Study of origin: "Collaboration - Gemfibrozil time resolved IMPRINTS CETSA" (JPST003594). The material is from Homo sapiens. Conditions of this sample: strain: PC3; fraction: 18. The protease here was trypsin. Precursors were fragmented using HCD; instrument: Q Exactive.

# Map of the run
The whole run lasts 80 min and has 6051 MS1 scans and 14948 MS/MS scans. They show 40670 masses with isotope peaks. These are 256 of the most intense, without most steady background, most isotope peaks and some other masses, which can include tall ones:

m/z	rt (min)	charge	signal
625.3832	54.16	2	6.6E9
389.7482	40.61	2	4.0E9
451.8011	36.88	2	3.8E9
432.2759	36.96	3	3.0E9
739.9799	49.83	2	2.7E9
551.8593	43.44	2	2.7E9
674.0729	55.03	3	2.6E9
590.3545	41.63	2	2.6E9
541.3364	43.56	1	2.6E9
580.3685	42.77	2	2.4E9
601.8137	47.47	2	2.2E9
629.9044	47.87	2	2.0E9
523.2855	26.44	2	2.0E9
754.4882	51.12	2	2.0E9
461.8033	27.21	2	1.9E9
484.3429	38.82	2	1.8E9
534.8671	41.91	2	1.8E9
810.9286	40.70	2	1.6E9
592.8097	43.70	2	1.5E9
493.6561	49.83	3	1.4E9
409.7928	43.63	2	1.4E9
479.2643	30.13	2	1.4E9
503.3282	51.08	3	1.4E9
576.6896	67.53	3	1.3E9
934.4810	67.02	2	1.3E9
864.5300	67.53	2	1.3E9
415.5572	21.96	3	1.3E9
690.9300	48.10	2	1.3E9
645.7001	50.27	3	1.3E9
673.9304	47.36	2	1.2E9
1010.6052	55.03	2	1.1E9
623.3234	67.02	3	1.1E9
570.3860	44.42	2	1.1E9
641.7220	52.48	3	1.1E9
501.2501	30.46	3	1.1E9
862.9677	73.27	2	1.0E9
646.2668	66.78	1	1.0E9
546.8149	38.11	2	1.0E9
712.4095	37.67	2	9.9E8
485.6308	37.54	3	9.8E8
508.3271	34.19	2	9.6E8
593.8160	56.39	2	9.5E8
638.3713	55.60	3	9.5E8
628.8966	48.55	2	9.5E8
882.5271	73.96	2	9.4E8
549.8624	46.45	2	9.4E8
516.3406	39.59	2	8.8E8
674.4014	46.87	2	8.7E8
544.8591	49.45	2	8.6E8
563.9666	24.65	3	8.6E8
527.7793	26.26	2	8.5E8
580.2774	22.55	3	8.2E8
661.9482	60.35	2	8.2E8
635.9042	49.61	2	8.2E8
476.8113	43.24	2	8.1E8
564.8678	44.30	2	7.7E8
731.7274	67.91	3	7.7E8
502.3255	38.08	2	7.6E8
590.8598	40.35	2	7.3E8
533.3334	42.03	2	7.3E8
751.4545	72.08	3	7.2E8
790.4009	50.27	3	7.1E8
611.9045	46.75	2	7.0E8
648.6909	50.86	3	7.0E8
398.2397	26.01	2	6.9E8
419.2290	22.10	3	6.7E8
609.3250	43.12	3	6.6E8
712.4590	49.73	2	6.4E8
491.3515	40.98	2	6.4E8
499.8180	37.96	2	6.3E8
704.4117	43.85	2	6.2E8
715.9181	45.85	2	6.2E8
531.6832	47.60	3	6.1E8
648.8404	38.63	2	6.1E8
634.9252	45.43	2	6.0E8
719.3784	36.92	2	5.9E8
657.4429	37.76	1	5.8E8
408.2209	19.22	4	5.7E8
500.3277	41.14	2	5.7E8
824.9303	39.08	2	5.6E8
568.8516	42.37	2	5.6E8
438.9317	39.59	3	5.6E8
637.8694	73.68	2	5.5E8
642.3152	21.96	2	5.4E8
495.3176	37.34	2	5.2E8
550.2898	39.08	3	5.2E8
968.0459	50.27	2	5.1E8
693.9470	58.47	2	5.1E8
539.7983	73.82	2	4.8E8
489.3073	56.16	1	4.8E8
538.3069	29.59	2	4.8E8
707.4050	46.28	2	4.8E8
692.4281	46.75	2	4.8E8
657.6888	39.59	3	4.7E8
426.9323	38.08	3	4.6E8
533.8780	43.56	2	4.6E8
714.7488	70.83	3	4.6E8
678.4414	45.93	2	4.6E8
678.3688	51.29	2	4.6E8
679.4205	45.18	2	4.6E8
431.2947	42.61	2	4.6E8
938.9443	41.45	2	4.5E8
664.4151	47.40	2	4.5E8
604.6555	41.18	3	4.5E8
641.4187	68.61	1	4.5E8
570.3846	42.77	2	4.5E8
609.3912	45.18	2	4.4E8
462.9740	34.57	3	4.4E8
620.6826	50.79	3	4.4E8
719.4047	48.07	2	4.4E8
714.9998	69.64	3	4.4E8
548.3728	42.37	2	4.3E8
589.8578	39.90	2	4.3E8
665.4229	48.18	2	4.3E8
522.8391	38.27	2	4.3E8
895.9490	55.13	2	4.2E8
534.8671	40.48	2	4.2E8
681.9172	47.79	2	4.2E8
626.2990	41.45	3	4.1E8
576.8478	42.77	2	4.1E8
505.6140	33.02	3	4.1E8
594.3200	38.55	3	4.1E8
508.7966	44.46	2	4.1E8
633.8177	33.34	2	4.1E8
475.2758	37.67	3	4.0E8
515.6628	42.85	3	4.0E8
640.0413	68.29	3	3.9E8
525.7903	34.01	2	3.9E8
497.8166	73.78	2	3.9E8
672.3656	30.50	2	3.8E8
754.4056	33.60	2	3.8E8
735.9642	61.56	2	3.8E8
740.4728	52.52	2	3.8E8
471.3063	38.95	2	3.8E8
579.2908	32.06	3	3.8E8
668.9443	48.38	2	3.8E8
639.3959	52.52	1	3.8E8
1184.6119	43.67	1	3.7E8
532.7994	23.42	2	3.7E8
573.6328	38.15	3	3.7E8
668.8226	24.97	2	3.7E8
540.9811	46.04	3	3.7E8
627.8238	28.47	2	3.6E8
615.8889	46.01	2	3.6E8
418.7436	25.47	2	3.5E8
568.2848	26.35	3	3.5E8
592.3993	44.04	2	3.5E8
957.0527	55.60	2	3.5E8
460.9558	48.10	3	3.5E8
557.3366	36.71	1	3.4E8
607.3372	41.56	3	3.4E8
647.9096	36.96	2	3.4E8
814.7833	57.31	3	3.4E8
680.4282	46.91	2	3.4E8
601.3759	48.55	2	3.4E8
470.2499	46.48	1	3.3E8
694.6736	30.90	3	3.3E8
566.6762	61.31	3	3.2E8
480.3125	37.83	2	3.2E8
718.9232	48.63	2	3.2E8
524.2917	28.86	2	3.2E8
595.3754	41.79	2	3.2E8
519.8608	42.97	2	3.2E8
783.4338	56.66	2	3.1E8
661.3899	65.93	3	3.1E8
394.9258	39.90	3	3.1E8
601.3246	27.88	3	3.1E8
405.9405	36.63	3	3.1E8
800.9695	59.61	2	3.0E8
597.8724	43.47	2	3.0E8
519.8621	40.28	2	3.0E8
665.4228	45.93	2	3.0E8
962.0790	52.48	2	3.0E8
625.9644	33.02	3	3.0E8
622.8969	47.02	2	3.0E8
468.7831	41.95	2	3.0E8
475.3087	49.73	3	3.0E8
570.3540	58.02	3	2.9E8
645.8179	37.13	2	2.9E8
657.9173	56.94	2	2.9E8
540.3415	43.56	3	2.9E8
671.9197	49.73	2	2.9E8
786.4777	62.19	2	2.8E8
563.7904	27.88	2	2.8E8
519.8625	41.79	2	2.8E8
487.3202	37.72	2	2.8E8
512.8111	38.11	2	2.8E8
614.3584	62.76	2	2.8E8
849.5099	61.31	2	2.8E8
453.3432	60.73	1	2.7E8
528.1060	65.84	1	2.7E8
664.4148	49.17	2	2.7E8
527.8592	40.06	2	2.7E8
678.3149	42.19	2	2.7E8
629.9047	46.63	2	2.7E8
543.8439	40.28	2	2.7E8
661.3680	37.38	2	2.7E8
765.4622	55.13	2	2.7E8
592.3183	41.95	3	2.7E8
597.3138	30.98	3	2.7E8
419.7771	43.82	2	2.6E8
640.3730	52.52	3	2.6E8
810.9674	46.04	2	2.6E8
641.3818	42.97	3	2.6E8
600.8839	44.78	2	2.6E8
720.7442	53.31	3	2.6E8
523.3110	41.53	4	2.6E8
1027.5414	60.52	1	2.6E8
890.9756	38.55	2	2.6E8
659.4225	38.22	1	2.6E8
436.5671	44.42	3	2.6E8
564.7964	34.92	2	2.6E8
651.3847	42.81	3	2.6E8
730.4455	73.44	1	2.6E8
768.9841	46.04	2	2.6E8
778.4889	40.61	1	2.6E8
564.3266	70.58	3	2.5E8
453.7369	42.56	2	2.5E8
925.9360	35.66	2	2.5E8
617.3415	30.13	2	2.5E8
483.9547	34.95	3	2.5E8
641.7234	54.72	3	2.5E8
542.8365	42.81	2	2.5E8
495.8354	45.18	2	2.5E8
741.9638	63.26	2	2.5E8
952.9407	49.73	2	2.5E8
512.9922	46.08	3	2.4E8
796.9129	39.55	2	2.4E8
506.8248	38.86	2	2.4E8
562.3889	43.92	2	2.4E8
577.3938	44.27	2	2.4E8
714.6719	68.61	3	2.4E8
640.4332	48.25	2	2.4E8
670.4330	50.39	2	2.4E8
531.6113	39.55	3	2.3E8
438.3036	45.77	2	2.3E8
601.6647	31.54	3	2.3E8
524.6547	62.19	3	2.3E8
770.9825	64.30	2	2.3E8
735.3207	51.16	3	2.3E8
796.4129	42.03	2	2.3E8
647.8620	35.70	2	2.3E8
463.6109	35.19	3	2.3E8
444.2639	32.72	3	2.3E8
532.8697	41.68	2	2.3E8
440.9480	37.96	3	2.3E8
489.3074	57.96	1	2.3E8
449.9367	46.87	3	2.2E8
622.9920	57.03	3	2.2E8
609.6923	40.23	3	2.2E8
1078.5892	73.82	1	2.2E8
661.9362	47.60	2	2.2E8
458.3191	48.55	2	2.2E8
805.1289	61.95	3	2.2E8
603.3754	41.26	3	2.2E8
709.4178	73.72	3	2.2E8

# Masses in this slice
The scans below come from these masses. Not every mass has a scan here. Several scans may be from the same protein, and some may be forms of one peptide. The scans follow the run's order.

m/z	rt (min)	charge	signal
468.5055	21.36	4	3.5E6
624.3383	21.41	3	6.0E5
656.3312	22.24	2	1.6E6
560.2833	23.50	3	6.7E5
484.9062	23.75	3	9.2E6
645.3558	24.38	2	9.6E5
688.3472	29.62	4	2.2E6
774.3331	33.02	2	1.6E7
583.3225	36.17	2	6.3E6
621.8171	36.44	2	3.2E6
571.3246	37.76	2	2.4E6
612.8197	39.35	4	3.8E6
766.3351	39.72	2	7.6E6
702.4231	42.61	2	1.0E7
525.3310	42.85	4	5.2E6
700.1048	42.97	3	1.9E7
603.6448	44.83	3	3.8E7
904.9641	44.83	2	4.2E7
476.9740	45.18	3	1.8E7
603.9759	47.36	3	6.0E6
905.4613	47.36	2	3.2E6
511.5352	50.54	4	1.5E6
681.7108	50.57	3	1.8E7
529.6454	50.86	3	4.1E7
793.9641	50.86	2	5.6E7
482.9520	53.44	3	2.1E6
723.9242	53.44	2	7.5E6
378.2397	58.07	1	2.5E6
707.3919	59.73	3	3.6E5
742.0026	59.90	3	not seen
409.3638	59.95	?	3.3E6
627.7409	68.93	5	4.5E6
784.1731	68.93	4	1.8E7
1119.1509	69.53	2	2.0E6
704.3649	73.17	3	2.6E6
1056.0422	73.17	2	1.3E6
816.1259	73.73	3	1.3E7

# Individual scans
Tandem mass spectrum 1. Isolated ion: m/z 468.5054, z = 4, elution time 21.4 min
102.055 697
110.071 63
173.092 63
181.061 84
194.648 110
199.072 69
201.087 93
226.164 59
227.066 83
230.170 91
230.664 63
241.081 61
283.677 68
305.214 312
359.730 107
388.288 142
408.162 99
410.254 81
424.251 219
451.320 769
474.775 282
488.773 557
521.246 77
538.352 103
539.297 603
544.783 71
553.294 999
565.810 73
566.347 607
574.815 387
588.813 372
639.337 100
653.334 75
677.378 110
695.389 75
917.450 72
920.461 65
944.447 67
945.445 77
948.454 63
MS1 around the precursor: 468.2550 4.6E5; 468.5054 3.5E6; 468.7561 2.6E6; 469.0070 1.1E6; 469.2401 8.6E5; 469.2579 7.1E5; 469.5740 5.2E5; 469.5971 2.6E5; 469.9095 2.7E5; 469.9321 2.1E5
Ions assigned: b6(2+) 553.294, y1 451.320, E immonium 102.055, y2 566.347, b5(2+) 488.773, b7(2+) 588.813, tag ion 305.214, b4(2+) 424.251, y3-H2O 677.378, b3(2+) 359.730, internal EA 201.087, b8(2+) 653.334, y3 695.389, b6-NH3(2+) 544.783, y2(2+) 283.677, internal EA-CO 173.092, y1(2+) 226.164
Candidates: {"RK[+304.2071]EEEEAEDK[+304.2071]": "99%"}
From: Calreticulin (CALR, P27797)

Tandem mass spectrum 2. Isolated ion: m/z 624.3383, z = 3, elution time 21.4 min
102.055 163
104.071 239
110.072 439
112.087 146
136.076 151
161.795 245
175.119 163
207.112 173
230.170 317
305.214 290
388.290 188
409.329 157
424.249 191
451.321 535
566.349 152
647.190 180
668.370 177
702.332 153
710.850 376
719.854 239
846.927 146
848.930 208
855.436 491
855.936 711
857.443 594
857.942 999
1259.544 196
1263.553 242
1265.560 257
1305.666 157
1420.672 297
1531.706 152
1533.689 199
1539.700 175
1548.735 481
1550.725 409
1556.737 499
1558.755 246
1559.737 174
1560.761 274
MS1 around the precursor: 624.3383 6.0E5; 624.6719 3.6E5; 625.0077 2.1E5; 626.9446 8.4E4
Same neutral mass as scan 1, in a different charge state and at about the same time. Shared peaks include scan 1's b4(2+), y1 and y2.
Ions assigned: y1 451.321, b9(2+) 710.850, b9 1420.672, tag ion 305.214, y8-NH3 1265.560, b4(2+) 424.249, E immonium 102.055, b8 1305.666, b9-NH3(2+) 702.332, y2 566.349, R-NH3 immonium 112.087
Candidates: {"RK[+304.2071]EEEEAEDK[+304.2071]": "55%", "another sequence or form": "45%"}
From: Calreticulin (CALR, P27797), if the peptide is right

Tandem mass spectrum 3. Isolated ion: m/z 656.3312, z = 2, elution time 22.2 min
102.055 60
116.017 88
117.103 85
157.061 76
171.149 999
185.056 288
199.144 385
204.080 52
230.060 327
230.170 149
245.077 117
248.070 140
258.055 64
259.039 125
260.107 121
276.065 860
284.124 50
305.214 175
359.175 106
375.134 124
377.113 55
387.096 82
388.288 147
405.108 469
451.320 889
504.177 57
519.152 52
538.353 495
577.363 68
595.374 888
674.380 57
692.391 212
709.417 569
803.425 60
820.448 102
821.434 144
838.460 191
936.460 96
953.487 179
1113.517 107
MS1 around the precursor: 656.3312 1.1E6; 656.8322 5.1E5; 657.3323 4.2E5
Ions assigned: a2 171.149, y1 451.320, y3 595.374, internal C[+57.0215]D 276.065, y4 709.417, y2 538.353, internal C[+57.0215]DE 405.108, b2 199.144, y4-NH3 692.391, y5 838.460, y6 953.487, tag ion 305.214, y5-NH3 821.434, internal C[+57.0215]D-CO 248.070, internal VC[+57.0215]D 375.134, internal VC[+57.0215] 260.107, internal DE 245.077, y7 1113.517, b3 359.175, y5-H2O 820.448, y6-NH3 936.460, internal C[+57.0215]DE-H2O 387.096, y3-H2O 577.363, E immonium 102.055, internal VC[+57.0215]DE 504.177, internal C[+57.0215]DEN 519.152
Candidates: {"VVC[+57.0215]DENGSK[+304.2071]": "99%"}
From: Polyadenylate-binding protein 1 (PABPC1, P11940) (or a close relative)

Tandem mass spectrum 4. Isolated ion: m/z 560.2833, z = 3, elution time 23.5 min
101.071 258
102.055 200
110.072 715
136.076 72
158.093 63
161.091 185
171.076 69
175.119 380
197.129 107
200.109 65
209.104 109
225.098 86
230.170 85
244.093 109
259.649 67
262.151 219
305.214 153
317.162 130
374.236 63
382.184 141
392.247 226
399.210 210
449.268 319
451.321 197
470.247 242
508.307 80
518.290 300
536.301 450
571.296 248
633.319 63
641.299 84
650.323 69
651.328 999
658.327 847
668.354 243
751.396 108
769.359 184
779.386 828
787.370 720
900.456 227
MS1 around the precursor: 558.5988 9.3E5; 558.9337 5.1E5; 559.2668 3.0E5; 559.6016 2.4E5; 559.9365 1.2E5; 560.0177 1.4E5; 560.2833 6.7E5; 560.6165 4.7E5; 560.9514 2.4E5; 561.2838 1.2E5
Ions assigned: b4 651.328, y6 658.327, b5 779.386, y7 787.370, H immonium 110.072, b3 536.301, y1 175.119, b2 449.268, b3-H2O 518.290, Q immonium 101.071, y5 571.296, y4 470.247, y8 900.456, b1 392.247, y2 262.151, y3 399.210, E immonium 102.055, y7-H2O 769.359, tag ion 305.214, y3-NH3 382.184, internal DQ 244.093, internal AH 209.104, a5 751.396, internal HS 225.098, y6-NH3 641.299, a3 508.307, y3(2+) 200.109, y1-NH3 158.093, b4-H2O 633.319
Candidates: {"[+304.2071]-SGSDQLESTAHSR": "99%"}
From: C-Jun-amino-terminal kinase-interacting protein 4 (SPAG9, O60271)

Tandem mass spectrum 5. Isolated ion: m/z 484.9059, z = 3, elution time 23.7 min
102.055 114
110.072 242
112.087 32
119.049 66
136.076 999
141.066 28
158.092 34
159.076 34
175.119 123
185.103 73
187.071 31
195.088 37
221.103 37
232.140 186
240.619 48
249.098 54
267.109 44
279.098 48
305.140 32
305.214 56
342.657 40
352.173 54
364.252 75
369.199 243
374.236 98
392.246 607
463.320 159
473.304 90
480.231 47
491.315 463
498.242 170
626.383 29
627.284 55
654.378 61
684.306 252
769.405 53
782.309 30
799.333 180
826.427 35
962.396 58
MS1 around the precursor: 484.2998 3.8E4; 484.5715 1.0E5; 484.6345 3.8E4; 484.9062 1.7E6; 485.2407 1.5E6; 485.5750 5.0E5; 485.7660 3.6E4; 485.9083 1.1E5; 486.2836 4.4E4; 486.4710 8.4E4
Ions assigned: Y immonium 136.076, b1 392.246, b2 491.315, y6 684.306, y3 369.199, H immonium 110.072, y2 232.140, y7 799.333, y4 498.242, a2 463.320, y1 175.119, E immonium 102.055, b2-H2O 473.304, a1 364.252, y3(2+) 185.103, b3 654.378, y8 962.396, tag ion 305.214, y5 627.284, internal EH-H2O 249.098, y3-NH3 352.173, b4 769.405, internal YD 279.098, y4-H2O(2+) 240.619, y4-H2O 480.231, internal EH 267.109, y6(2+) 342.657, internal HG 195.088, b5 826.427, internal GE-CO 159.076, y1-NH3 158.092, R-NH3 immonium 112.087, y5-H2O(2+) 305.140, internal GE 187.071, y7-NH3 782.309, a3 626.383
Candidates: {"[+304.2071]-SVYDGEEHGR": "99%"}
From: Exocyst complex component 6B (EXOC6B, Q9Y2D4)

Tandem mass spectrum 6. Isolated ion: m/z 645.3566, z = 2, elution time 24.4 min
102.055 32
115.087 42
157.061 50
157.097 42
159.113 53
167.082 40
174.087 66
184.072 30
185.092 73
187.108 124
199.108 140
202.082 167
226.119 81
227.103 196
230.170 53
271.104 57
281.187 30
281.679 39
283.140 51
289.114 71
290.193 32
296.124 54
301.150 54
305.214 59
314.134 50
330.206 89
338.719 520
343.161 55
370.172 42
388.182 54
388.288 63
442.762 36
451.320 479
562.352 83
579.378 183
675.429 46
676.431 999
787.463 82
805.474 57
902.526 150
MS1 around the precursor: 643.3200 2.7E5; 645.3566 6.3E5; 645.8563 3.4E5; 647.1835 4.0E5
Ions assigned: y3 676.431, y1 451.320, internal PE 227.103, y2 579.378, internal SN 202.082, y5 902.526, internal PE-CO 199.108, b2 187.108, y2-NH3 562.352, y4-H2O 787.463, internal PQ 226.119, internal SP 185.092, internal SNS 289.114, internal SN-CO 174.087, tag ion 305.214, internal SNS-H2O 271.104, y4 805.474, internal SPE-H2O 296.124, b4 388.182, b3 301.150, a2 159.113, b3-H2O 283.140, internal SPE 314.134, internal SP-CO 157.097, b4-H2O 370.172, internal SP-H2O 167.082, y5-H2O(2+) 442.762, E immonium 102.055, internal SN-H2O 184.072
Candidates: {"VSNSPEPQK[+304.2071]": "99%"}
From: C-Jun-amino-terminal kinase-interacting protein 4 (SPAG9, O60271)

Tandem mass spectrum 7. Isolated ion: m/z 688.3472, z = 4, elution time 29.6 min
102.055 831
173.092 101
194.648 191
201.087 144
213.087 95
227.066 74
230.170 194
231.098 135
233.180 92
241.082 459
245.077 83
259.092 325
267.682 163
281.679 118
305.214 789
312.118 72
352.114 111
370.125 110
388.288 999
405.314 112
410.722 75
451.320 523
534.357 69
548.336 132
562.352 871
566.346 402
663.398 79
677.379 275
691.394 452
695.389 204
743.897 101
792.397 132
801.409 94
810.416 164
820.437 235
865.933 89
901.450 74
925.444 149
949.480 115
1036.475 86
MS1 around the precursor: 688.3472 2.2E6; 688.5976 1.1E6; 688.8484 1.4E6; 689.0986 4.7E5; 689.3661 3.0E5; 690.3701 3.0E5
Ions assigned: b2 562.352, E immonium 102.055, tag ion 305.214, y1 451.320, internal EE-H2O 241.082, b3 691.394, y2 566.346, internal EE 259.092, y3-H2O 677.379, b4 820.437, y3 695.389, y4 810.416, y5 925.444, internal EA 201.087, internal EE-CO 231.098, y2-H2O 548.336, b2(2+) 281.679, b5 949.480, a1 405.314, internal EA-CO 173.092, y7(2+) 743.897, y8(2+) 801.409, y9(2+) 865.933, y6-H2O 1036.475, internal ED 245.077, a3 663.398, b4(2+) 410.722, y10(2+) 901.450, internal ED-H2O 227.066, a2 534.357
Candidates: {"K[+304.2071]EEEEAEDK[+304.2071]EDDEDK[+304.2071]": "95%"}
From: Calreticulin (CALR, P27797)

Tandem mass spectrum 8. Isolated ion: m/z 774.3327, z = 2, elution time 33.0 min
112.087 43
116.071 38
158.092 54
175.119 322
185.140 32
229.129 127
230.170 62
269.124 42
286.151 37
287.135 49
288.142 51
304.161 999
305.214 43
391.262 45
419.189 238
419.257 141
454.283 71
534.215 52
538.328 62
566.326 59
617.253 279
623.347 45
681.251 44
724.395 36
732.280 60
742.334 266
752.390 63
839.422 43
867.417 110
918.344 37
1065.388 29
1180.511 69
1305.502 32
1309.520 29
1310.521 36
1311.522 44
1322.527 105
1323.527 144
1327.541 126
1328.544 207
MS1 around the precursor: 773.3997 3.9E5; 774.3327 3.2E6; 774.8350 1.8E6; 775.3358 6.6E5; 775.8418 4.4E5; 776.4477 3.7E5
Ions assigned: y2 304.161, y1 175.119, y5-CH4SO 617.253, p-CH4SO(2+) 742.334, y3 419.189, b1 419.257, b5 867.417, b8-CH4SO 1180.511, b4 752.390, a2 538.328, y6-CH4SO 732.280, b2 566.326, y1-NH3 158.092, y4 534.215, y2-NH3 287.135, a1 391.262, b3 623.347, y5 681.251, tag ion 305.214, a5 839.422, R-NH3 immonium 112.087, y8-CH4SO 918.344, y2-H2O 286.151, a4 724.395
Candidates: {"[+304.2071]-NFGEDM[+15.9949]DDER": "99%"}
From: Polyadenylate-binding protein 1 (PABPC1, P11940) (or a close relative)

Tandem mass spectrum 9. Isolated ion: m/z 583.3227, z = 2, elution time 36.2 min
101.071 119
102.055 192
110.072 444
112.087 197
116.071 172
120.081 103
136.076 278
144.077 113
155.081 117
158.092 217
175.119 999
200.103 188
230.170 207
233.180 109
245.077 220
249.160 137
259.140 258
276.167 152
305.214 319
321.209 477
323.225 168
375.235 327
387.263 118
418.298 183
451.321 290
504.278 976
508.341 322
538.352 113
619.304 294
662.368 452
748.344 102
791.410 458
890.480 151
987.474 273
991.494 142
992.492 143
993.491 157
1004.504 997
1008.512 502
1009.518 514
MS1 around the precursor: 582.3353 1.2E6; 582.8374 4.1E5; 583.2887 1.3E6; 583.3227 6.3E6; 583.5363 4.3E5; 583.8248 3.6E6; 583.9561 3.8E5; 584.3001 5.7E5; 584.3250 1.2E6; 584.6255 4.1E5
Ions assigned: y1 175.119, y4 504.278, b4 791.410, b3 662.368, y3 375.235, tag ion 305.214, y5 619.304, y2-NH3 259.140, y1-NH3 158.092, R-NH3 immonium 112.087, E immonium 102.055, b1 418.298, y2 276.167, b5 890.480, y6 748.344
Candidates: {"[+304.2071]-IEDEVTR": "95%"}
From: Microtubule-actin cross-linking factor 1, isoforms 1/2/3/4/5 (MACF1, Q9UPN3) (or a close relative)

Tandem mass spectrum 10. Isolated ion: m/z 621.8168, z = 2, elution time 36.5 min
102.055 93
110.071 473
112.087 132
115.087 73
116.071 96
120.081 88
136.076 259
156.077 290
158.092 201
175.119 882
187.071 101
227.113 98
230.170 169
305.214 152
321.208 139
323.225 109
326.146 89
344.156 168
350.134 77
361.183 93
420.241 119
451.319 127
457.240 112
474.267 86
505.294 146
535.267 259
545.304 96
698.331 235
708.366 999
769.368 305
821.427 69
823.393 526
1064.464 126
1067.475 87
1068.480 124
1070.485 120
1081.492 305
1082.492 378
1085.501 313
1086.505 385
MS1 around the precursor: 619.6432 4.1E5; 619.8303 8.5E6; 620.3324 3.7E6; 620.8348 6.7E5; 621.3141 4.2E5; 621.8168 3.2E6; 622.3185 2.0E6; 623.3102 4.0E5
Ions assigned: y6 708.366, y1 175.119, y7 823.393, b4 769.368, Y immonium 136.076, b2 535.267, b3 698.331, y1-NH3 158.092, y3-NH3 344.156, tag ion 305.214, R-NH3 immonium 112.087, b1 420.241, y4-NH3 457.240, internal GE 187.071, y5 545.304, E immonium 102.055, y3 361.183, y4 474.267, internal DYA 350.134
Candidates: {"[+304.2071]-DDYALGER": "99%"}
From: E3 ubiquitin-protein ligase RNF126 (RNF126, Q9BV68)

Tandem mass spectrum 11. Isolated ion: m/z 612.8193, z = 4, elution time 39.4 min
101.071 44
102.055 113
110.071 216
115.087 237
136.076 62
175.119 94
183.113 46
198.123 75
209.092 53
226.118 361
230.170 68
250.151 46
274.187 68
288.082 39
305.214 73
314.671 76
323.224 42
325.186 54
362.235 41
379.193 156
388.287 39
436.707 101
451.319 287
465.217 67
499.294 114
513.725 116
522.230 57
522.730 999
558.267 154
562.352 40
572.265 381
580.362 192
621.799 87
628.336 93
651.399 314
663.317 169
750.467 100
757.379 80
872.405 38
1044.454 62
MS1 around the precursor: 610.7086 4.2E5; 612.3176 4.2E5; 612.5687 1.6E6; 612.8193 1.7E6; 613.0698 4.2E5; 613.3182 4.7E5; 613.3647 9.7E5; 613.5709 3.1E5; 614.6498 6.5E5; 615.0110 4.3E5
Ions assigned: b7(2+) 522.730, b8(2+) 572.265, internal PQ 226.118, y3 651.399, y1 451.319, H immonium 110.071, y2 580.362, b10-H2O(2+) 663.317, b4(2+) 379.193, b7-H2O(2+) 513.725, b2 499.294, E immonium 102.055, b5(2+) 436.707, y4 750.467, b3 628.336, b9(2+) 621.799, b4 757.379, b3(2+) 314.671, internal PQ-CO 198.123, tag ion 305.214, b6(2+) 465.217, b7 1044.454, internal PQV 325.186, b2(2+) 250.151, Q immonium 101.071, b1 362.235, y2-H2O 562.352, internal N[+0.9840]GD 288.082, b5 872.405
Candidates: {"[+304.2071]-GHEEN[+0.9840]GDVVTEPQVAEK[+304.2071] as its M+1 isotope": "90%"}
From: ATP-binding cassette sub-family F member 2 (ABCF2, Q9UG63)

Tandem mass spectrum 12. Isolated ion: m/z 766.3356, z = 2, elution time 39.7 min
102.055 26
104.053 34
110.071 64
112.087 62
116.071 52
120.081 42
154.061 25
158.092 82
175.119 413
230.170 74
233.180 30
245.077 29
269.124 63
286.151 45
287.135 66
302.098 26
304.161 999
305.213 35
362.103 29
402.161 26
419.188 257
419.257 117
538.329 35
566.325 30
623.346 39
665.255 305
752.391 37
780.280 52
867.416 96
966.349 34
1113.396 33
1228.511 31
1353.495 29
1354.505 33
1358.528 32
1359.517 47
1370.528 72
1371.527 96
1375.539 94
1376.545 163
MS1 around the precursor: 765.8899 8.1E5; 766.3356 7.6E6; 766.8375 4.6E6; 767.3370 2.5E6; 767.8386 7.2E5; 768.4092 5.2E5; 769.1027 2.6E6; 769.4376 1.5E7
Relative to scan 8, this peptide measures about 15.99 Da lighter. Shared peaks include that scan's b1, b2, b3, b4, b5, y1, y2 and y3. Moved by the same mass: that scan's y5 to 665.255.
Ions assigned: y2 304.161, y1 175.119, y5 665.255, y3 419.188, b1 419.257, b5 867.416, y1-NH3 158.092, y2-NH3 287.135, R-NH3 immonium 112.087, y6 780.280, y2-H2O 286.151, F immonium 120.081, b3 623.346, b4 752.391, a2 538.329, tag ion 305.213, M immonium 104.053, y8 966.349, b8 1228.511, b2 566.325, internal ED 245.077, internal DMD 362.103, y3-NH3 402.161, internal GED 302.098, E immonium 102.055
Candidates: {"[+304.2071]-NFGEDMDDER": "99%"}
From: Polyadenylate-binding protein 1 (PABPC1, P11940) (or a close relative)

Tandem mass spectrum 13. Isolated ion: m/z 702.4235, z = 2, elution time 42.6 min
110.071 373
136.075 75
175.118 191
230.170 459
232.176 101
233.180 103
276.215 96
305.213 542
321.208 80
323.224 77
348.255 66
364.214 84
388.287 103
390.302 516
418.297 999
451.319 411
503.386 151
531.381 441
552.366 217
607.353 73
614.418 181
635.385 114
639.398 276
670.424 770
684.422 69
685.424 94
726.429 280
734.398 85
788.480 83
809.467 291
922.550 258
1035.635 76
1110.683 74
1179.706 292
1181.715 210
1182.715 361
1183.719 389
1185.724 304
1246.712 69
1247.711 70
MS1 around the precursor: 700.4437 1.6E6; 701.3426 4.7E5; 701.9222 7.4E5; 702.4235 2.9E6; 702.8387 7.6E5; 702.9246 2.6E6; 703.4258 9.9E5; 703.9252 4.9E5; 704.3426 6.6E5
Ions assigned: b1 418.297, p-CH4SO(2+) 670.424, tag ion 305.213, a1 390.302, b2 531.381, y1 451.319, y5-CH4SO 809.467, y4 726.429, y3 639.398, y6-CH4SO 922.550, y2 552.366, b3-CH4SO 614.418, a2 503.386, b5-CH4SO 788.480
Candidates: {"[+304.2071]-LLM[+15.9949]SSTK[+304.2071]": "99%"}
From: Exosome complex component RRP46 (EXOSC5, Q9NQT4)

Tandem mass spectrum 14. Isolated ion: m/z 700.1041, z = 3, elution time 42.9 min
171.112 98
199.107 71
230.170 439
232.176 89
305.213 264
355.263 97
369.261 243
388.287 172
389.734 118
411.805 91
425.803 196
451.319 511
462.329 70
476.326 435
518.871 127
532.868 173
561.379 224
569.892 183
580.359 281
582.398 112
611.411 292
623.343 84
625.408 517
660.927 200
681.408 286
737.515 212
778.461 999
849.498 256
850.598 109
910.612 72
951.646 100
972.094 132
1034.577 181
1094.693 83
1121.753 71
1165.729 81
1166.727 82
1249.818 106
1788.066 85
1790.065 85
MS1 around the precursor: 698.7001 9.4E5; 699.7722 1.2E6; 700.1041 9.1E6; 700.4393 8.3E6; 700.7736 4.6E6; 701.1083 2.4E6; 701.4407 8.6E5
Ions assigned: y4 778.461, b6(2+) 625.408, y1 451.319, b3(2+) 476.326, y3 681.408, y2 580.359, tag ion 305.213, y5 849.498, b1(2+) 369.261, b5(2+) 561.379, b1 737.515, b7(2+) 660.927, b2(2+) 425.803, y7 1034.577, b4(2+) 532.868, y4(2+) 389.734, b2 850.598, b6 1249.818, b3 951.646, internal IG 171.112, b5 1121.753, internal PT 199.107
Candidates: {"[+304.2071]-K[+304.2071]ITIGQAPTEK[+304.2071]": "99%"}
From: C-1-tetrahydrofolate synthase, cytoplasmic (MTHFD1, P11586)

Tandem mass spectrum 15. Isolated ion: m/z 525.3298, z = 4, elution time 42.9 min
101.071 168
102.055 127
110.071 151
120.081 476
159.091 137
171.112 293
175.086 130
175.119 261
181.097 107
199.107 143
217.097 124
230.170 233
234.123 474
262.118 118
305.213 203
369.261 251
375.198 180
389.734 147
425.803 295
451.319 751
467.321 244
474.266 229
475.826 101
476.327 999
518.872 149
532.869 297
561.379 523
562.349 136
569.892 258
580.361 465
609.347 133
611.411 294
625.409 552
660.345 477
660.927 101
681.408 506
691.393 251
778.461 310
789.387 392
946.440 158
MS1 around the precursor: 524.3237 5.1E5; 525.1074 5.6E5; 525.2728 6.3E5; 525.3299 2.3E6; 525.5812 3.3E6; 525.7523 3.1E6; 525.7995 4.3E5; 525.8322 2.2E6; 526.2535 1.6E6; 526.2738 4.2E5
The same neutral mass as scan 14, in a different charge state and at about the same time. Recurring here: that scan's b5(2+), b6(2+), b7(2+), y1, y2, y3, y4 and y4(2+).
Ions assigned: b3(2+) 476.327, y1 451.319, b6(2+) 625.409, b5(2+) 561.379, y3 681.408, y2 580.361, y4 778.461, b4(2+) 532.869, b2(2+) 425.803, internal IG 171.112, b1(2+) 369.261, b3-H2O(2+) 467.321, tag ion 305.213, Q immonium 101.071, y4(2+) 389.734, internal PT 199.107, y2-H2O 562.349, E immonium 102.055, internal PT-H2O 181.097, b7(2+) 660.927
Candidates: {"[+304.2071]-K[+304.2071]ITIGQAPTEK[+304.2071]": "99%"}
From: C-1-tetrahydrofolate synthase, cytoplasmic (MTHFD1, P11586)

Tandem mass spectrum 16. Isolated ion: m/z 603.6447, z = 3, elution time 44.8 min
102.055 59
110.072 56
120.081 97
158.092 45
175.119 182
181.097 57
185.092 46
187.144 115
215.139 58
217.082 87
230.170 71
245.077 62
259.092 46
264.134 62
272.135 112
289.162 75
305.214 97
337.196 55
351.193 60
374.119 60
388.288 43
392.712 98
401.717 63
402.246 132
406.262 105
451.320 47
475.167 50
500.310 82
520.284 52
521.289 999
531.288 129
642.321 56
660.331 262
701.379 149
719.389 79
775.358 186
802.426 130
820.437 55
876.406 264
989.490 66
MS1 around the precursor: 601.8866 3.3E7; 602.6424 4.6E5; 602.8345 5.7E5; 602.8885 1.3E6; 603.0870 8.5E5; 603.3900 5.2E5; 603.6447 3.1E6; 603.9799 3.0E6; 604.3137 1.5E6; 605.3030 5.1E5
Ions assigned: b2 521.289, y7 876.406, y5 660.331, y6 775.358, y1 175.119, b4-H2O 701.379, y3 402.246, b5-H2O 802.426, y4 531.288, internal TL-CO 187.144, y2-NH3 272.135, b1 406.262, tag ion 305.214, internal TD 217.082, b4 719.389, y2 289.162, y8 989.490, internal DE 245.077, internal DEE 374.119, E immonium 102.055, internal TL 215.139, y5-H2O 642.321, b5 820.437, internal TDEE 475.167, internal EE 259.092, y1-NH3 158.092
Candidates: {"[+304.2071]-TDPTTLTDEEINR": "99%"}
From: C-1-tetrahydrofolate synthase, cytoplasmic (MTHFD1, P11586)

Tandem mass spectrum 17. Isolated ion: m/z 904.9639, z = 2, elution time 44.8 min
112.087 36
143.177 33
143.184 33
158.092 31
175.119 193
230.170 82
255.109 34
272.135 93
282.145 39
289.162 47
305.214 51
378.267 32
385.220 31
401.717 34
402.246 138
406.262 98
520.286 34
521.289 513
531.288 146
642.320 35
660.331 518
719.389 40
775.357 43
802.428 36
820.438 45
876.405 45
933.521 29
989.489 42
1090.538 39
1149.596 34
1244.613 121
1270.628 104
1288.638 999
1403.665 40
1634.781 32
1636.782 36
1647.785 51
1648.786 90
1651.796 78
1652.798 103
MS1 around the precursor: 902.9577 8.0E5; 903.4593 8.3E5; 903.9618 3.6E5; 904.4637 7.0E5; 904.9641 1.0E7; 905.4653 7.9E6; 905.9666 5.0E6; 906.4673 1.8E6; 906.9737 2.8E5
The same neutral mass as scan 16, in a different charge state and at about the same time. Shared peaks include that scan's y1, y2, y3, y4, y5, y6, y7 and y8.
Ions assigned: y11 1288.638, y5 660.331, b2 521.289, y1 175.119, y4 531.288, y3 402.246, y11-H2O 1270.628, b1 406.262, y2-NH3 272.135, tag ion 305.214, y2 289.162, y7 876.405, b5 820.438, y6 775.357, y8 989.489, b4 719.389, y12 1403.665, y9 1090.538, R-NH3 immonium 112.087, b5-H2O 802.428, y5-H2O 642.320, b8 1149.596, a1 378.267, y1-NH3 158.092, y3-NH3 385.220, b6 933.521
Candidates: {"[+304.2071]-TDPTTLTDEEINR": "99%"}
From: C-1-tetrahydrofolate synthase, cytoplasmic (MTHFD1, P11586)

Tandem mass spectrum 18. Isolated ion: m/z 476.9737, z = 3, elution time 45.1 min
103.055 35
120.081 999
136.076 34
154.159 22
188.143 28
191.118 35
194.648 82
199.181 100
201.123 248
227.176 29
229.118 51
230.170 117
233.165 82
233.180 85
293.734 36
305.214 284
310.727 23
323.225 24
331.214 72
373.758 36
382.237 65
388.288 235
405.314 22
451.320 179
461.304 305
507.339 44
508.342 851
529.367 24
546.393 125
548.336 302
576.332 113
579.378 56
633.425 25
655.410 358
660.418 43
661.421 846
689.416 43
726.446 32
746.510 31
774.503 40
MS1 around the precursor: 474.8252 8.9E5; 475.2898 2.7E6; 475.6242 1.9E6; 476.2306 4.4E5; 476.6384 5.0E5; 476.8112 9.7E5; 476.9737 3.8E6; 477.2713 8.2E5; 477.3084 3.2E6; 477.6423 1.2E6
Ions assigned: F immonium 120.081, y2 508.342, b3 661.421, y3 655.410, internal K[+304.2071]D 548.336, tag ion 305.214, internal DL-CO 201.123, y1 451.320, b2 546.393, b3(2+) 331.214, internal DL 229.118, b4 774.503, a4 746.510, a3 633.425, b2-NH3 529.367
Candidates: {"LK[+304.2071]DLFGK[+304.2071]": "95%"}
From: Polyadenylate-binding protein 1 (PABPC1, P11940) (or a close relative)

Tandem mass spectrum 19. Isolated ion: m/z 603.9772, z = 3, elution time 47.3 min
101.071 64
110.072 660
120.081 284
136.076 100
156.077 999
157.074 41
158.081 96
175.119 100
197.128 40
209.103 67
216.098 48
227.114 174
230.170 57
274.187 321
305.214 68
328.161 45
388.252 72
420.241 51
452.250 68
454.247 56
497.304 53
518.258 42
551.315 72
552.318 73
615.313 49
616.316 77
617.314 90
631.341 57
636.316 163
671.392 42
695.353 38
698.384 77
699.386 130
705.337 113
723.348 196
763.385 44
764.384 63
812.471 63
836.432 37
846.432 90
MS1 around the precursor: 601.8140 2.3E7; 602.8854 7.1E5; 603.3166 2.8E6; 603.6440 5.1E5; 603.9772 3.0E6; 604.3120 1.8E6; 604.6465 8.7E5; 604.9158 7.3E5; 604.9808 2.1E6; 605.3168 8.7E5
Ions assigned: y2 274.187, b4 723.348, b3 636.316, b4-H2O 705.337, y1 175.119, y7 846.432, tag ion 305.214, Q immonium 101.071, y5 631.341, b1 420.241, y4 518.258, a4 695.353, b5 836.432
Candidates: {"[+304.2071]-DTDSLQSQIEDVR": "99%"}
From: Microtubule-actin cross-linking factor 1, isoforms 1/2/3/4/5 (MACF1, Q9UPN3)

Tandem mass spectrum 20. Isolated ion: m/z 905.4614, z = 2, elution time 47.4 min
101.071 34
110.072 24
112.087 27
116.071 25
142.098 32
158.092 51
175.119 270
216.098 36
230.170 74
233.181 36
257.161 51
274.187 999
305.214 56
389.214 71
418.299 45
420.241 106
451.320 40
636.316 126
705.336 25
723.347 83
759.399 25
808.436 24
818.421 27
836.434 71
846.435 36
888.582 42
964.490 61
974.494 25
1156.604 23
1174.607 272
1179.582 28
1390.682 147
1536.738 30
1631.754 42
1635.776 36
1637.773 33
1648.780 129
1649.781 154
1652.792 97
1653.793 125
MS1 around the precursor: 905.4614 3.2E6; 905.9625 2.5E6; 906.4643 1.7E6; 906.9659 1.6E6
Same neutral mass as scan 19, at another charge and at about the same time. Shared peaks include that scan's b1, b3, b4, b5, y1, y2 and y7.
Ions assigned: y2 274.187, y10 1174.607, y1 175.119, y12 1390.682, b3 636.316, b1 420.241, b4 723.347, y3 389.214, b5 836.434, b6 964.490, tag ion 305.214, y1-NH3 158.092, y2-NH3 257.161, internal QS 216.098, y7 846.435, Q immonium 101.071, b11 1536.738, b8 1179.582, R-NH3 immonium 112.087, b5-H2O 818.421, y6 759.399, y8 974.494, b4-H2O 705.336, a5 808.436, y10-H2O 1156.604
Candidates: {"[+304.2071]-DTDSLQSQIEDVR": "99%"}
From: Microtubule-actin cross-linking factor 1, isoforms 1/2/3/4/5 (MACF1, Q9UPN3)

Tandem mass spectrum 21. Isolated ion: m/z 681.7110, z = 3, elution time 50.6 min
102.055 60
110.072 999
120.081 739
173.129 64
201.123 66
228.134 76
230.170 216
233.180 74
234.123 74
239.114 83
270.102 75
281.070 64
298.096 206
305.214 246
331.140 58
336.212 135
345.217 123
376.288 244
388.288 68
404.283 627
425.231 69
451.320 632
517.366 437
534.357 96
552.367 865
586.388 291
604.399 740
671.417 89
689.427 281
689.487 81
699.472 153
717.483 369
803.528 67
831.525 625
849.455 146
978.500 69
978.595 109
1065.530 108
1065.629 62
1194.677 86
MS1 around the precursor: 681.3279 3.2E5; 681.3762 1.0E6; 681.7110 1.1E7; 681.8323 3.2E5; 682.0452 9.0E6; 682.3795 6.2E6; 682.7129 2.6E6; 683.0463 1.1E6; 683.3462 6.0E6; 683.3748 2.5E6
Ions assigned: H immonium 110.072, y2 552.367, b3 604.399, F immonium 120.081, y1 451.320, b1 404.283, b5 831.525, b2 517.366, b4 717.483, b3-H2O 586.388, y3 689.427, tag ion 305.214, a1 376.288, internal C[+57.0215]H 298.096, b4-H2O 699.472, y4 849.455, y3-H2O(2+) 336.212, y3(2+) 345.217, b6 978.595, y6 1065.530, y2-H2O 534.357, y3-H2O 671.417, b8 1194.677, internal HT 239.114, a4 689.487, internal LN 228.134, internal C[+57.0215]H-CO 270.102, y5 978.500, y4(2+) 425.231, a5 803.528, internal LS 201.123, internal LS-CO 173.129, b7 1065.629, E immonium 102.055
Candidates: {"[+304.2071]-VLSLNFSEC[+57.0215]HTK[+304.2071]": "99%"}
From: Ras GTPase-activating protein-binding protein 2 (G3BP2, Q9UN86)

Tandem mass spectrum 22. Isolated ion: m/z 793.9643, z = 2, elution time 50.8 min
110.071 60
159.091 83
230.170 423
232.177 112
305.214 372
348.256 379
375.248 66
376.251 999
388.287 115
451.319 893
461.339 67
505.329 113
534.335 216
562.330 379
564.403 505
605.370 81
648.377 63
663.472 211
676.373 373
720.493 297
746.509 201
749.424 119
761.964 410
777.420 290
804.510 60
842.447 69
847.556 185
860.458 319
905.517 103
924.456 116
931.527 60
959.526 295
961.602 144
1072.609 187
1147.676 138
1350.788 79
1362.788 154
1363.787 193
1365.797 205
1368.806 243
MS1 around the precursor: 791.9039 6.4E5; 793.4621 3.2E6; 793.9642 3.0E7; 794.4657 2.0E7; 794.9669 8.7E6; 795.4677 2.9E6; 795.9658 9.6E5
Ions assigned: b1 376.251, y1 451.319, y2 564.403, p-CH4SO(2+) 761.964, a1 348.256, b2 562.330, b3 676.373, tag ion 305.214, b5-CH4SO 860.458, b6-CH4SO 959.526, b4 777.420, a2 534.335, y3 663.472, y4-CH4SO 746.509, b7-CH4SO 1072.609, y5-CH4SO 847.556, y6-CH4SO 961.602, y7-CH4SO 1147.676, a4 749.424, b5 924.456, W immonium 159.091, a3 648.377
Candidates: {"[+304.2071]-AWNTM[+15.9949]VLK[+304.2071]": "99%"}
From: Glycogen phosphorylase, liver form (PYGL, P06737)

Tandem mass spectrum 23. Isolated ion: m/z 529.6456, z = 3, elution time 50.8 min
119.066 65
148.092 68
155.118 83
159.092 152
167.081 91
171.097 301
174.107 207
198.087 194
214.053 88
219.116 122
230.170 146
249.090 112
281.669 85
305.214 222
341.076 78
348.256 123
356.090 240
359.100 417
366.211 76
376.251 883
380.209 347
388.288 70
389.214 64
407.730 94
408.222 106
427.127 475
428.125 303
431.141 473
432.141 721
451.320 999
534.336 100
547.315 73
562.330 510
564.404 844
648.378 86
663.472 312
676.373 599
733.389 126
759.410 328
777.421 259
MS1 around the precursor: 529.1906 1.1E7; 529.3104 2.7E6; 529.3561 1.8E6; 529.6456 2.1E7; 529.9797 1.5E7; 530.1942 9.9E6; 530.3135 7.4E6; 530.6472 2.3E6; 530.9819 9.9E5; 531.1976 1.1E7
The same neutral mass as scan 22, at another charge and at about the same time. The peaks in common include that scan's b1, b2, b3, b4, y1, y2 and y3.
Ions assigned: y1 451.320, b1 376.251, y2 564.404, b3 676.373, b2 562.330, b4-H2O 759.410, y3 663.472, b4 777.421, tag ion 305.214, W immonium 159.092, a1 348.256, internal TM[+15.9949] 249.090, a2 534.336, a3 648.378
Candidates: {"[+304.2071]-AWNTM[+15.9949]VLK[+304.2071]": "99%"}
From: Glycogen phosphorylase, liver form (PYGL, P06737)

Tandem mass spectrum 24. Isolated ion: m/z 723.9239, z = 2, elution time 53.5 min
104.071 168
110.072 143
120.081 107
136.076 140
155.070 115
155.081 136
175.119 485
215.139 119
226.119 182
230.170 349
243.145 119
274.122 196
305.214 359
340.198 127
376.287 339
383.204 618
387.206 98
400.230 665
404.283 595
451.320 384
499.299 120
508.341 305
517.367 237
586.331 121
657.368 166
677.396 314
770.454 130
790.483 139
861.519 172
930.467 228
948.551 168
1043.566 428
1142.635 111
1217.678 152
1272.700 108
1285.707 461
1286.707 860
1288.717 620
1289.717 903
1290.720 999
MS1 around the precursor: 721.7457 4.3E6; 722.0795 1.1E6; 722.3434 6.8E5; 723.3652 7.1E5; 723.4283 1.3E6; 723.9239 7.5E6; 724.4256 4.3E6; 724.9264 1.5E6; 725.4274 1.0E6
Ions assigned: y4 400.230, y4-NH3 383.204, b1 404.283, y1 175.119, y10 1043.566, tag ion 305.214, a1 376.287, b3 677.396, b2 517.367, internal LC[+57.0215] 274.122, internal PGA 226.119, b5 861.519, b6 948.551, y7 657.368, b4 790.483, internal PG 155.081, y8 770.454, y6 586.331, y5 499.299, internal LC[+57.0215]I 387.206
Candidates: {"[+304.2071]-VLC[+57.0215]IASVPGAR": "99%"}
From: C-Jun-amino-terminal kinase-interacting protein 4 (SPAG9, O60271)

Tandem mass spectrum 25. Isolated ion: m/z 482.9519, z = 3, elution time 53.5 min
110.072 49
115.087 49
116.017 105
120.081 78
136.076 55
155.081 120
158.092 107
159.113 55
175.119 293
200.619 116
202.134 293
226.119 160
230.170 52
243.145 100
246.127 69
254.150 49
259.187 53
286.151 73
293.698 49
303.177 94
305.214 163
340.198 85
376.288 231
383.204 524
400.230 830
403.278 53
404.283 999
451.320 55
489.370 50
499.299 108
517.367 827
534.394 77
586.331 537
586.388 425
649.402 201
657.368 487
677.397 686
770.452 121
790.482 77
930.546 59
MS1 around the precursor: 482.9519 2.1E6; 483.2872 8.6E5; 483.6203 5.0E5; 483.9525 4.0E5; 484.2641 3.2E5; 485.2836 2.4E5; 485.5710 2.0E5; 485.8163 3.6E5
The same neutral mass as scan 24, at another charge and at about the same time. Shared peaks include scan 24's b3, b4, y1, y4, y5, y6, y7 and y8.
Ions assigned: b1 404.283, y4 400.230, b2 517.367, b3 677.397, y6 586.331, y4-NH3 383.204, y7 657.368, y1 175.119, a1 376.288, a3 649.402, tag ion 305.214, internal PGA 226.119, y8 770.452, internal PG 155.081, y4(2+) 200.619, y5 499.299, y1-NH3 158.092, y3 303.177, b4 790.482, y3-NH3 286.151, b6-H2O 930.546, a2 489.370, internal VPG 254.150
Candidates: {"[+304.2071]-VLC[+57.0215]IASVPGAR": "99%"}
From: C-Jun-amino-terminal kinase-interacting protein 4 (SPAG9, O60271)

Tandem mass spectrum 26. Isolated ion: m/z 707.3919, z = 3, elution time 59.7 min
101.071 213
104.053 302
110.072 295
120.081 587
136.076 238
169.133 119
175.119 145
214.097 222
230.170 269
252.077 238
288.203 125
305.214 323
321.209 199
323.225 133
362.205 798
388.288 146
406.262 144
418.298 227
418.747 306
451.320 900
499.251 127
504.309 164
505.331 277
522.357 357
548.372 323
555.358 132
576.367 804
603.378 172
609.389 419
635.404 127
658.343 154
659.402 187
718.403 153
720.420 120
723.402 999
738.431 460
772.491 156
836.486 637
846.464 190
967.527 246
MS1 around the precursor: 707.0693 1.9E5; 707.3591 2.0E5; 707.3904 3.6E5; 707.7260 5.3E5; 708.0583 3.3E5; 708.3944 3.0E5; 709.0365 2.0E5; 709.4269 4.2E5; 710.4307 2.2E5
Ions assigned: b4 723.402, y1 451.320, b3 576.367, b5 836.486, y4 738.431, y3 609.389, y2 522.357, a3 548.372, tag ion 305.214, M immonium 104.053, b2 505.331, b6 967.527, Q immonium 101.071, b4-CH4SO 659.402, b5-CH4SO 772.491, b1 406.262, y4-H2O 720.420
Candidates: {"[+304.2071]-TVAM[+15.9949]LMQSTVESAK[+304.2071]": "99%"}
From: C-1-tetrahydrofolate synthase, cytoplasmic (MTHFD1, P11586)

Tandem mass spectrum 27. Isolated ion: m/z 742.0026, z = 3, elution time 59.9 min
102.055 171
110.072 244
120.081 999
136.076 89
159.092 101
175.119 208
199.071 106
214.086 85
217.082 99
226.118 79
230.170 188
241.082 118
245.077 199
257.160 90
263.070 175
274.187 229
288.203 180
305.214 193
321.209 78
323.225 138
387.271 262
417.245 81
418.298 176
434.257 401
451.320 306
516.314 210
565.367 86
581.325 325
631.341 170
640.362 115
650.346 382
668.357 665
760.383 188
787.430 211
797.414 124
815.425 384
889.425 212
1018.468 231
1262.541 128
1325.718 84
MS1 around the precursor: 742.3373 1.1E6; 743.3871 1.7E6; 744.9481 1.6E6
Ions assigned: F immonium 120.081, b3 668.357, b1 434.257, b4 815.425, b3-H2O 650.346, b2 581.325, y3 387.271, y8 1018.468, y2 274.187, y7 889.425, a4 787.430, y4 516.314, internal DE 245.077, tag ion 305.214, y6 760.383, internal M[+15.9949]D 263.070, E immonium 102.055, y5 631.341, y10 1262.541, b4-H2O 797.414, a3 640.362, internal DE-CO 217.082, y2-NH3 257.160
Candidates: {"[+304.2071]-EFSFM[+15.9949]DEEEEDEIRV": "99%"}
From: Cdc42 effector protein 4 (CDC42EP4, Q9H3Q1)

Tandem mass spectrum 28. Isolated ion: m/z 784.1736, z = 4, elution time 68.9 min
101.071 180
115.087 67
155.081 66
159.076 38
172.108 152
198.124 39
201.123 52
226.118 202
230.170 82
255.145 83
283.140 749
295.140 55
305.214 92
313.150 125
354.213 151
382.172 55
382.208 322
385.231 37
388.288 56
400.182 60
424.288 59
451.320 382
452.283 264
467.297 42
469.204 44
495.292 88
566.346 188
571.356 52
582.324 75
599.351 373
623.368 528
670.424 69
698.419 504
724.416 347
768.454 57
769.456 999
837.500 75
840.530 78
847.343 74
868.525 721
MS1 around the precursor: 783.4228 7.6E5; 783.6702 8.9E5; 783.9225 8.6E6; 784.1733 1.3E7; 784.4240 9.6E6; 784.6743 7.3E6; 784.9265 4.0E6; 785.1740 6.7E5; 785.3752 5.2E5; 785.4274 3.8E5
Ions assigned: b4 769.456, internal PGQ 283.140, b5 868.525, y3 623.368, b3 698.419, y1 451.320, b2 599.351, y4 724.416, internal VPGQ 382.208, b1 452.283, internal PQ 226.118, y2 566.346, Q immonium 101.071, internal SPQ 313.150, tag ion 305.214, internal PGQVI 495.292, a5 840.530, y5 837.500, internal PGQVIS 582.324, a3 670.424, internal PG 155.081, internal SPQS 400.182, a1 424.288, internal SPQ-H2O 295.140, internal IS 201.123, a2 571.356, internal PQ-CO 198.124, internal GT 159.076
Candidates: {"[+304.2071]-FFVAVPGQVISPQSSSSGTDLTGDK[+304.2071] as its M+1 isotope": "90%"}
From: C-Jun-amino-terminal kinase-interacting protein 4 (SPAG9, O60271)

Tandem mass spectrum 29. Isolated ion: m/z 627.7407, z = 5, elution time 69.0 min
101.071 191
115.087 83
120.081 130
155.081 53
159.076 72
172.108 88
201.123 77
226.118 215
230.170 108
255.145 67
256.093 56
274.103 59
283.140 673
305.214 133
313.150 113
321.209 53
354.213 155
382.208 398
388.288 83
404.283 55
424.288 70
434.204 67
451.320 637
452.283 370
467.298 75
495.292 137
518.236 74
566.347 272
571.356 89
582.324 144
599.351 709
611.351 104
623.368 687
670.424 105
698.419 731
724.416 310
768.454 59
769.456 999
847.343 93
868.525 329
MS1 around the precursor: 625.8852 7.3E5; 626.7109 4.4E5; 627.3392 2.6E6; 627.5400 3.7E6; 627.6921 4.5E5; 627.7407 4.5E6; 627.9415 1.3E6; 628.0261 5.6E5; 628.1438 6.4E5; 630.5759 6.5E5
Ions assigned: b4 769.456, b3 698.419, b2 599.351, y3 623.368, internal PGQ 283.140, y1 451.320, internal VPGQ 382.208, b1 452.283, b5 868.525, y4 724.416, y2 566.347, internal PQ 226.118, Q immonium 101.071, internal PGQVIS 582.324, internal PGQVI 495.292, tag ion 305.214, F immonium 120.081, internal SPQ 313.150, a3 670.424, a2 571.356, internal IS 201.123, internal GT 159.076, a1 424.288, internal GTD 274.103, internal GTD-H2O 256.093, internal PG 155.081
Candidates: {"[+304.2071]-FFVAVPGQVISPQSSSSGTDLTGDK[+304.2071] as its M+2 isotope": "90%"}
From: C-Jun-amino-terminal kinase-interacting protein 4 (SPAG9, O60271)

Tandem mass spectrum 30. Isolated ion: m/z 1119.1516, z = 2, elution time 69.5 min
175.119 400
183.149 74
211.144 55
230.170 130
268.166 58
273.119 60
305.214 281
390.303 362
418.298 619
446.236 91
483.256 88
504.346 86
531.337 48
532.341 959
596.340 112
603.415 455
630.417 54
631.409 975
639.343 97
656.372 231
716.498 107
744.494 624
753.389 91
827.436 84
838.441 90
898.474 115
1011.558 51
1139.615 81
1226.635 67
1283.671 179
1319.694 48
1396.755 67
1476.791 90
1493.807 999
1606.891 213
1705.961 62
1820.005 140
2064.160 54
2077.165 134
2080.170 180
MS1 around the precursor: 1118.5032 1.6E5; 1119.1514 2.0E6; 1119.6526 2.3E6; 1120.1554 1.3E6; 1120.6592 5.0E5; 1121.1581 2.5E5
Ions assigned: y16 1493.807, b3 631.409, b2 532.341, b4 744.494, b1 418.298, a3 603.415, y1 175.119, a1 390.303, tag ion 305.214, y6 656.372, y17 1606.891, y14 1283.671, y19 1820.005, y9 898.474, a4 716.498, y6-NH3 639.343, y4 446.236, y7-NH3 753.389, y16-NH3 1476.791, internal PLGSGA 483.256, a2 504.346, y8 827.436, y12 1139.615, internal LP-CO 183.149, y15 1396.755, y18 1705.961, y2-NH3 273.119, internal PLG 268.166, internal LP 211.144, y10 1011.558
Candidates: {"[+304.2071]-INVLPLGSGAIAGNPLGVDR": "99%"}
From: Argininosuccinate lyase (ASL, P04424)

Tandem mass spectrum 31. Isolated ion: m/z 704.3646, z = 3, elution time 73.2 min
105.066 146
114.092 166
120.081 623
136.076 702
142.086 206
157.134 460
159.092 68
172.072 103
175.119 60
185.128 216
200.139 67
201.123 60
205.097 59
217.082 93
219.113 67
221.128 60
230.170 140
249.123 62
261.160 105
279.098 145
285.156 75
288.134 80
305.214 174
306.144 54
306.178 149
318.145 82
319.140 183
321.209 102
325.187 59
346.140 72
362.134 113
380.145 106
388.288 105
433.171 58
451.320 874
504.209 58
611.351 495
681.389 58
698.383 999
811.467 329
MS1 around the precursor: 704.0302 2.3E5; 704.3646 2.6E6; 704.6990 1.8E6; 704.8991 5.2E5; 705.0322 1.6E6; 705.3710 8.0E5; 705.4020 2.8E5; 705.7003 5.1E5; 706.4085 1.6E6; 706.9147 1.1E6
Ions assigned: y3 698.383, y1 451.320, Y immonium 136.076, F immonium 120.081, y2 611.351, a2 157.134, y4 811.467, b2 185.128, internal FGN 319.140, tag ion 305.214, y2(2+) 306.178, internal YD 279.098, internal YDT-H2O 362.134, internal YDT 380.145, internal GN 172.072, internal DT 217.082, internal FSA-H2O 288.134, internal GNI 285.156, internal AF 219.113, internal TF 249.123, internal LS 201.123, internal TF-CO 221.128, internal FG 205.097, internal FSA 306.144
Candidates: {"ALYDTFSAFGNILSC[+57.0215]K[+304.2071]": "85%", "another sequence or form": "15%"}
From: Polyadenylate-binding protein 1 (PABPC1, P11940) (or a close relative)

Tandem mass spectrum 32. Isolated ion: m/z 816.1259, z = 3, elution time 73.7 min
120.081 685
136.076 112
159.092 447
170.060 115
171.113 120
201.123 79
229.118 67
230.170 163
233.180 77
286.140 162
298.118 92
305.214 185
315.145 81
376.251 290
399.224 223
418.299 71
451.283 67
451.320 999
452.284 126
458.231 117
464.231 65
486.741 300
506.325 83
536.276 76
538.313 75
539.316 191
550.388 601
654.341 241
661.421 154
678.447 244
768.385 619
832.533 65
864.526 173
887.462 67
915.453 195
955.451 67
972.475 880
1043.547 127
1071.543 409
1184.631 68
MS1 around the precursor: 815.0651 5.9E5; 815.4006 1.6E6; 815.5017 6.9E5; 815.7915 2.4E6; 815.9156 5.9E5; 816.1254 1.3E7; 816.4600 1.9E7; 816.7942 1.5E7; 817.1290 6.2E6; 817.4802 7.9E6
Ions assigned: y1 451.320, b6 972.475, F immonium 120.081, b4 768.385, y2 550.388, W immonium 159.092, b7 1071.543, b1 376.251, y3 678.447, b3 654.341, internal LGLD 399.224, b5 915.453, b2 539.316, tag ion 305.214, y4 864.526, internal GLD 286.140, y3-NH3 661.421, a7 1043.547, internal LG 171.113, Y immonium 136.076, internal WQ 315.145, internal LD-CO 201.123, y6-NH3(2+) 538.313, b8 1184.631, a5 887.462, internal LD 229.118, b6-NH3 955.451
Candidates: {"[+304.2071]-AYDNFGVLGLDLWQVK[+304.2071]": "99%"}
From: Calreticulin (CALR, P27797)

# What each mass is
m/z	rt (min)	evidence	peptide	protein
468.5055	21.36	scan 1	RK[+304.2071]EEEEAEDK[+304.2071]	CALR
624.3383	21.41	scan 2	RK[+304.2071]EEEEAEDK[+304.2071] (uncertain)	CALR, if the peptide is right
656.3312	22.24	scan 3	VVC[+57.0215]DENGSK[+304.2071]	PABPC1 (or a close relative)
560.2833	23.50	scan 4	[+304.2071]-SGSDQLESTAHSR	SPAG9
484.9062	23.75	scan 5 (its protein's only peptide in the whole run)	[+304.2071]-SVYDGEEHGR	EXOC6B (rests on one peptide)
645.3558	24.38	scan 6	VSNSPEPQK[+304.2071]	SPAG9
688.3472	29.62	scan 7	K[+304.2071]EEEEAEDK[+304.2071]EDDEDK[+304.2071]	CALR
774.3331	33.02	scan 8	[+304.2071]-NFGEDM[+15.9949]DDER	PABPC1 (or a close relative)
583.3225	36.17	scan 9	[+304.2071]-IEDEVTR	MACF1 (or a close relative)
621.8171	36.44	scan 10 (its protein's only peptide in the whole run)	[+304.2071]-DDYALGER	RNF126 (rests on one peptide)
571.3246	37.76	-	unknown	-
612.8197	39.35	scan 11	[+304.2071]-GHEEN[+0.9840]GDVVTEPQVAEK[+304.2071] as its M+1 isotope	ABCF2
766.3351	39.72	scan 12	[+304.2071]-NFGEDMDDER	PABPC1 (or a close relative)
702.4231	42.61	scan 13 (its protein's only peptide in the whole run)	[+304.2071]-LLM[+15.9949]SSTK[+304.2071]	EXOSC5 (rests on one peptide)
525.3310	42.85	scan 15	[+304.2071]-K[+304.2071]ITIGQAPTEK[+304.2071]	MTHFD1
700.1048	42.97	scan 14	[+304.2071]-K[+304.2071]ITIGQAPTEK[+304.2071]	MTHFD1
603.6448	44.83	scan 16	[+304.2071]-TDPTTLTDEEINR	MTHFD1
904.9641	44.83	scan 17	[+304.2071]-TDPTTLTDEEINR	MTHFD1
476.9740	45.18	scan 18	LK[+304.2071]DLFGK[+304.2071]	PABPC1 (or a close relative)
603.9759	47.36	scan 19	[+304.2071]-DTDSLQSQIEDVR	MACF1
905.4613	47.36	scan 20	[+304.2071]-DTDSLQSQIEDVR	MACF1
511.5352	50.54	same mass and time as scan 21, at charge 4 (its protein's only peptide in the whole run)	[+304.2071]-VLSLNFSEC[+57.0215]HTK[+304.2071]	G3BP2 (rests on one peptide)
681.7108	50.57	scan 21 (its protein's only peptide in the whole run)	[+304.2071]-VLSLNFSEC[+57.0215]HTK[+304.2071]	G3BP2 (rests on one peptide)
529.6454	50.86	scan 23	[+304.2071]-AWNTM[+15.9949]VLK[+304.2071]	PYGL
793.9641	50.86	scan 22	[+304.2071]-AWNTM[+15.9949]VLK[+304.2071]	PYGL
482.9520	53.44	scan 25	[+304.2071]-VLC[+57.0215]IASVPGAR	SPAG9
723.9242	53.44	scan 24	[+304.2071]-VLC[+57.0215]IASVPGAR	SPAG9
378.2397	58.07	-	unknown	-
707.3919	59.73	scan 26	[+304.2071]-TVAM[+15.9949]LMQSTVESAK[+304.2071]	MTHFD1
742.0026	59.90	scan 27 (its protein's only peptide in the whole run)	[+304.2071]-EFSFM[+15.9949]DEEEEDEIRV	CDC42EP4 (rests on one peptide)
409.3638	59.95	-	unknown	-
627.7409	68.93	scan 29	[+304.2071]-FFVAVPGQVISPQSSSSGTDLTGDK[+304.2071] as its M+2 isotope	SPAG9
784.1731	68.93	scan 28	[+304.2071]-FFVAVPGQVISPQSSSSGTDLTGDK[+304.2071] as its M+1 isotope	SPAG9
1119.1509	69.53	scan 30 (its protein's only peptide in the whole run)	[+304.2071]-INVLPLGSGAIAGNPLGVDR	ASL (rests on one peptide)
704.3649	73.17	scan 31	ALYDTFSAFGNILSC[+57.0215]K[+304.2071]	PABPC1 (or a close relative)
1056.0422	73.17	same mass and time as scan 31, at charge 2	ALYDTFSAFGNILSC[+57.0215]K[+304.2071]	PABPC1 (or a close relative)
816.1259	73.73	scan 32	[+304.2071]-AYDNFGVLGLDLWQVK[+304.2071]	CALR

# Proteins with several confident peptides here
- Scans 1, 7 and 32: 3 peptides of Calreticulin (CALR, P27797). These scans cover residues 307-322 and 376-391 of its 417 residues. Scan 2 may belong here too.
- Scans 3, 8, 12, 18 and 31: 4 peptides of Polyadenylate-binding protein 1 (PABPC1, P11940). These scans cover residues 114-138 and 197-213 of its 636 residues. Each could also come from a close relative.
- Scans 4, 6, 24, 25, 28 and 29: 4 peptides of C-Jun-amino-terminal kinase-interacting protein 4 (SPAG9, O60271). These scans cover residues 183-195, 248-256, 792-802 and 1228-1252 of its 1321 residues.
- Scans 9, 19 and 20: 2 peptides of Microtubule-actin cross-linking factor 1, isoforms 1/2/3/4/5 (MACF1, Q9UPN3). These scans cover residues 5156-5168 and 7122-7128 of its 7388 residues. 1 of the peptides could also come from a close relative.
- Scans 14, 15, 16, 17 and 26: 3 peptides of C-1-tetrahydrofolate synthase, cytoplasmic (MTHFD1, P11586). These scans cover residues 279-292, 505-517 and 543-553 of its 935 residues.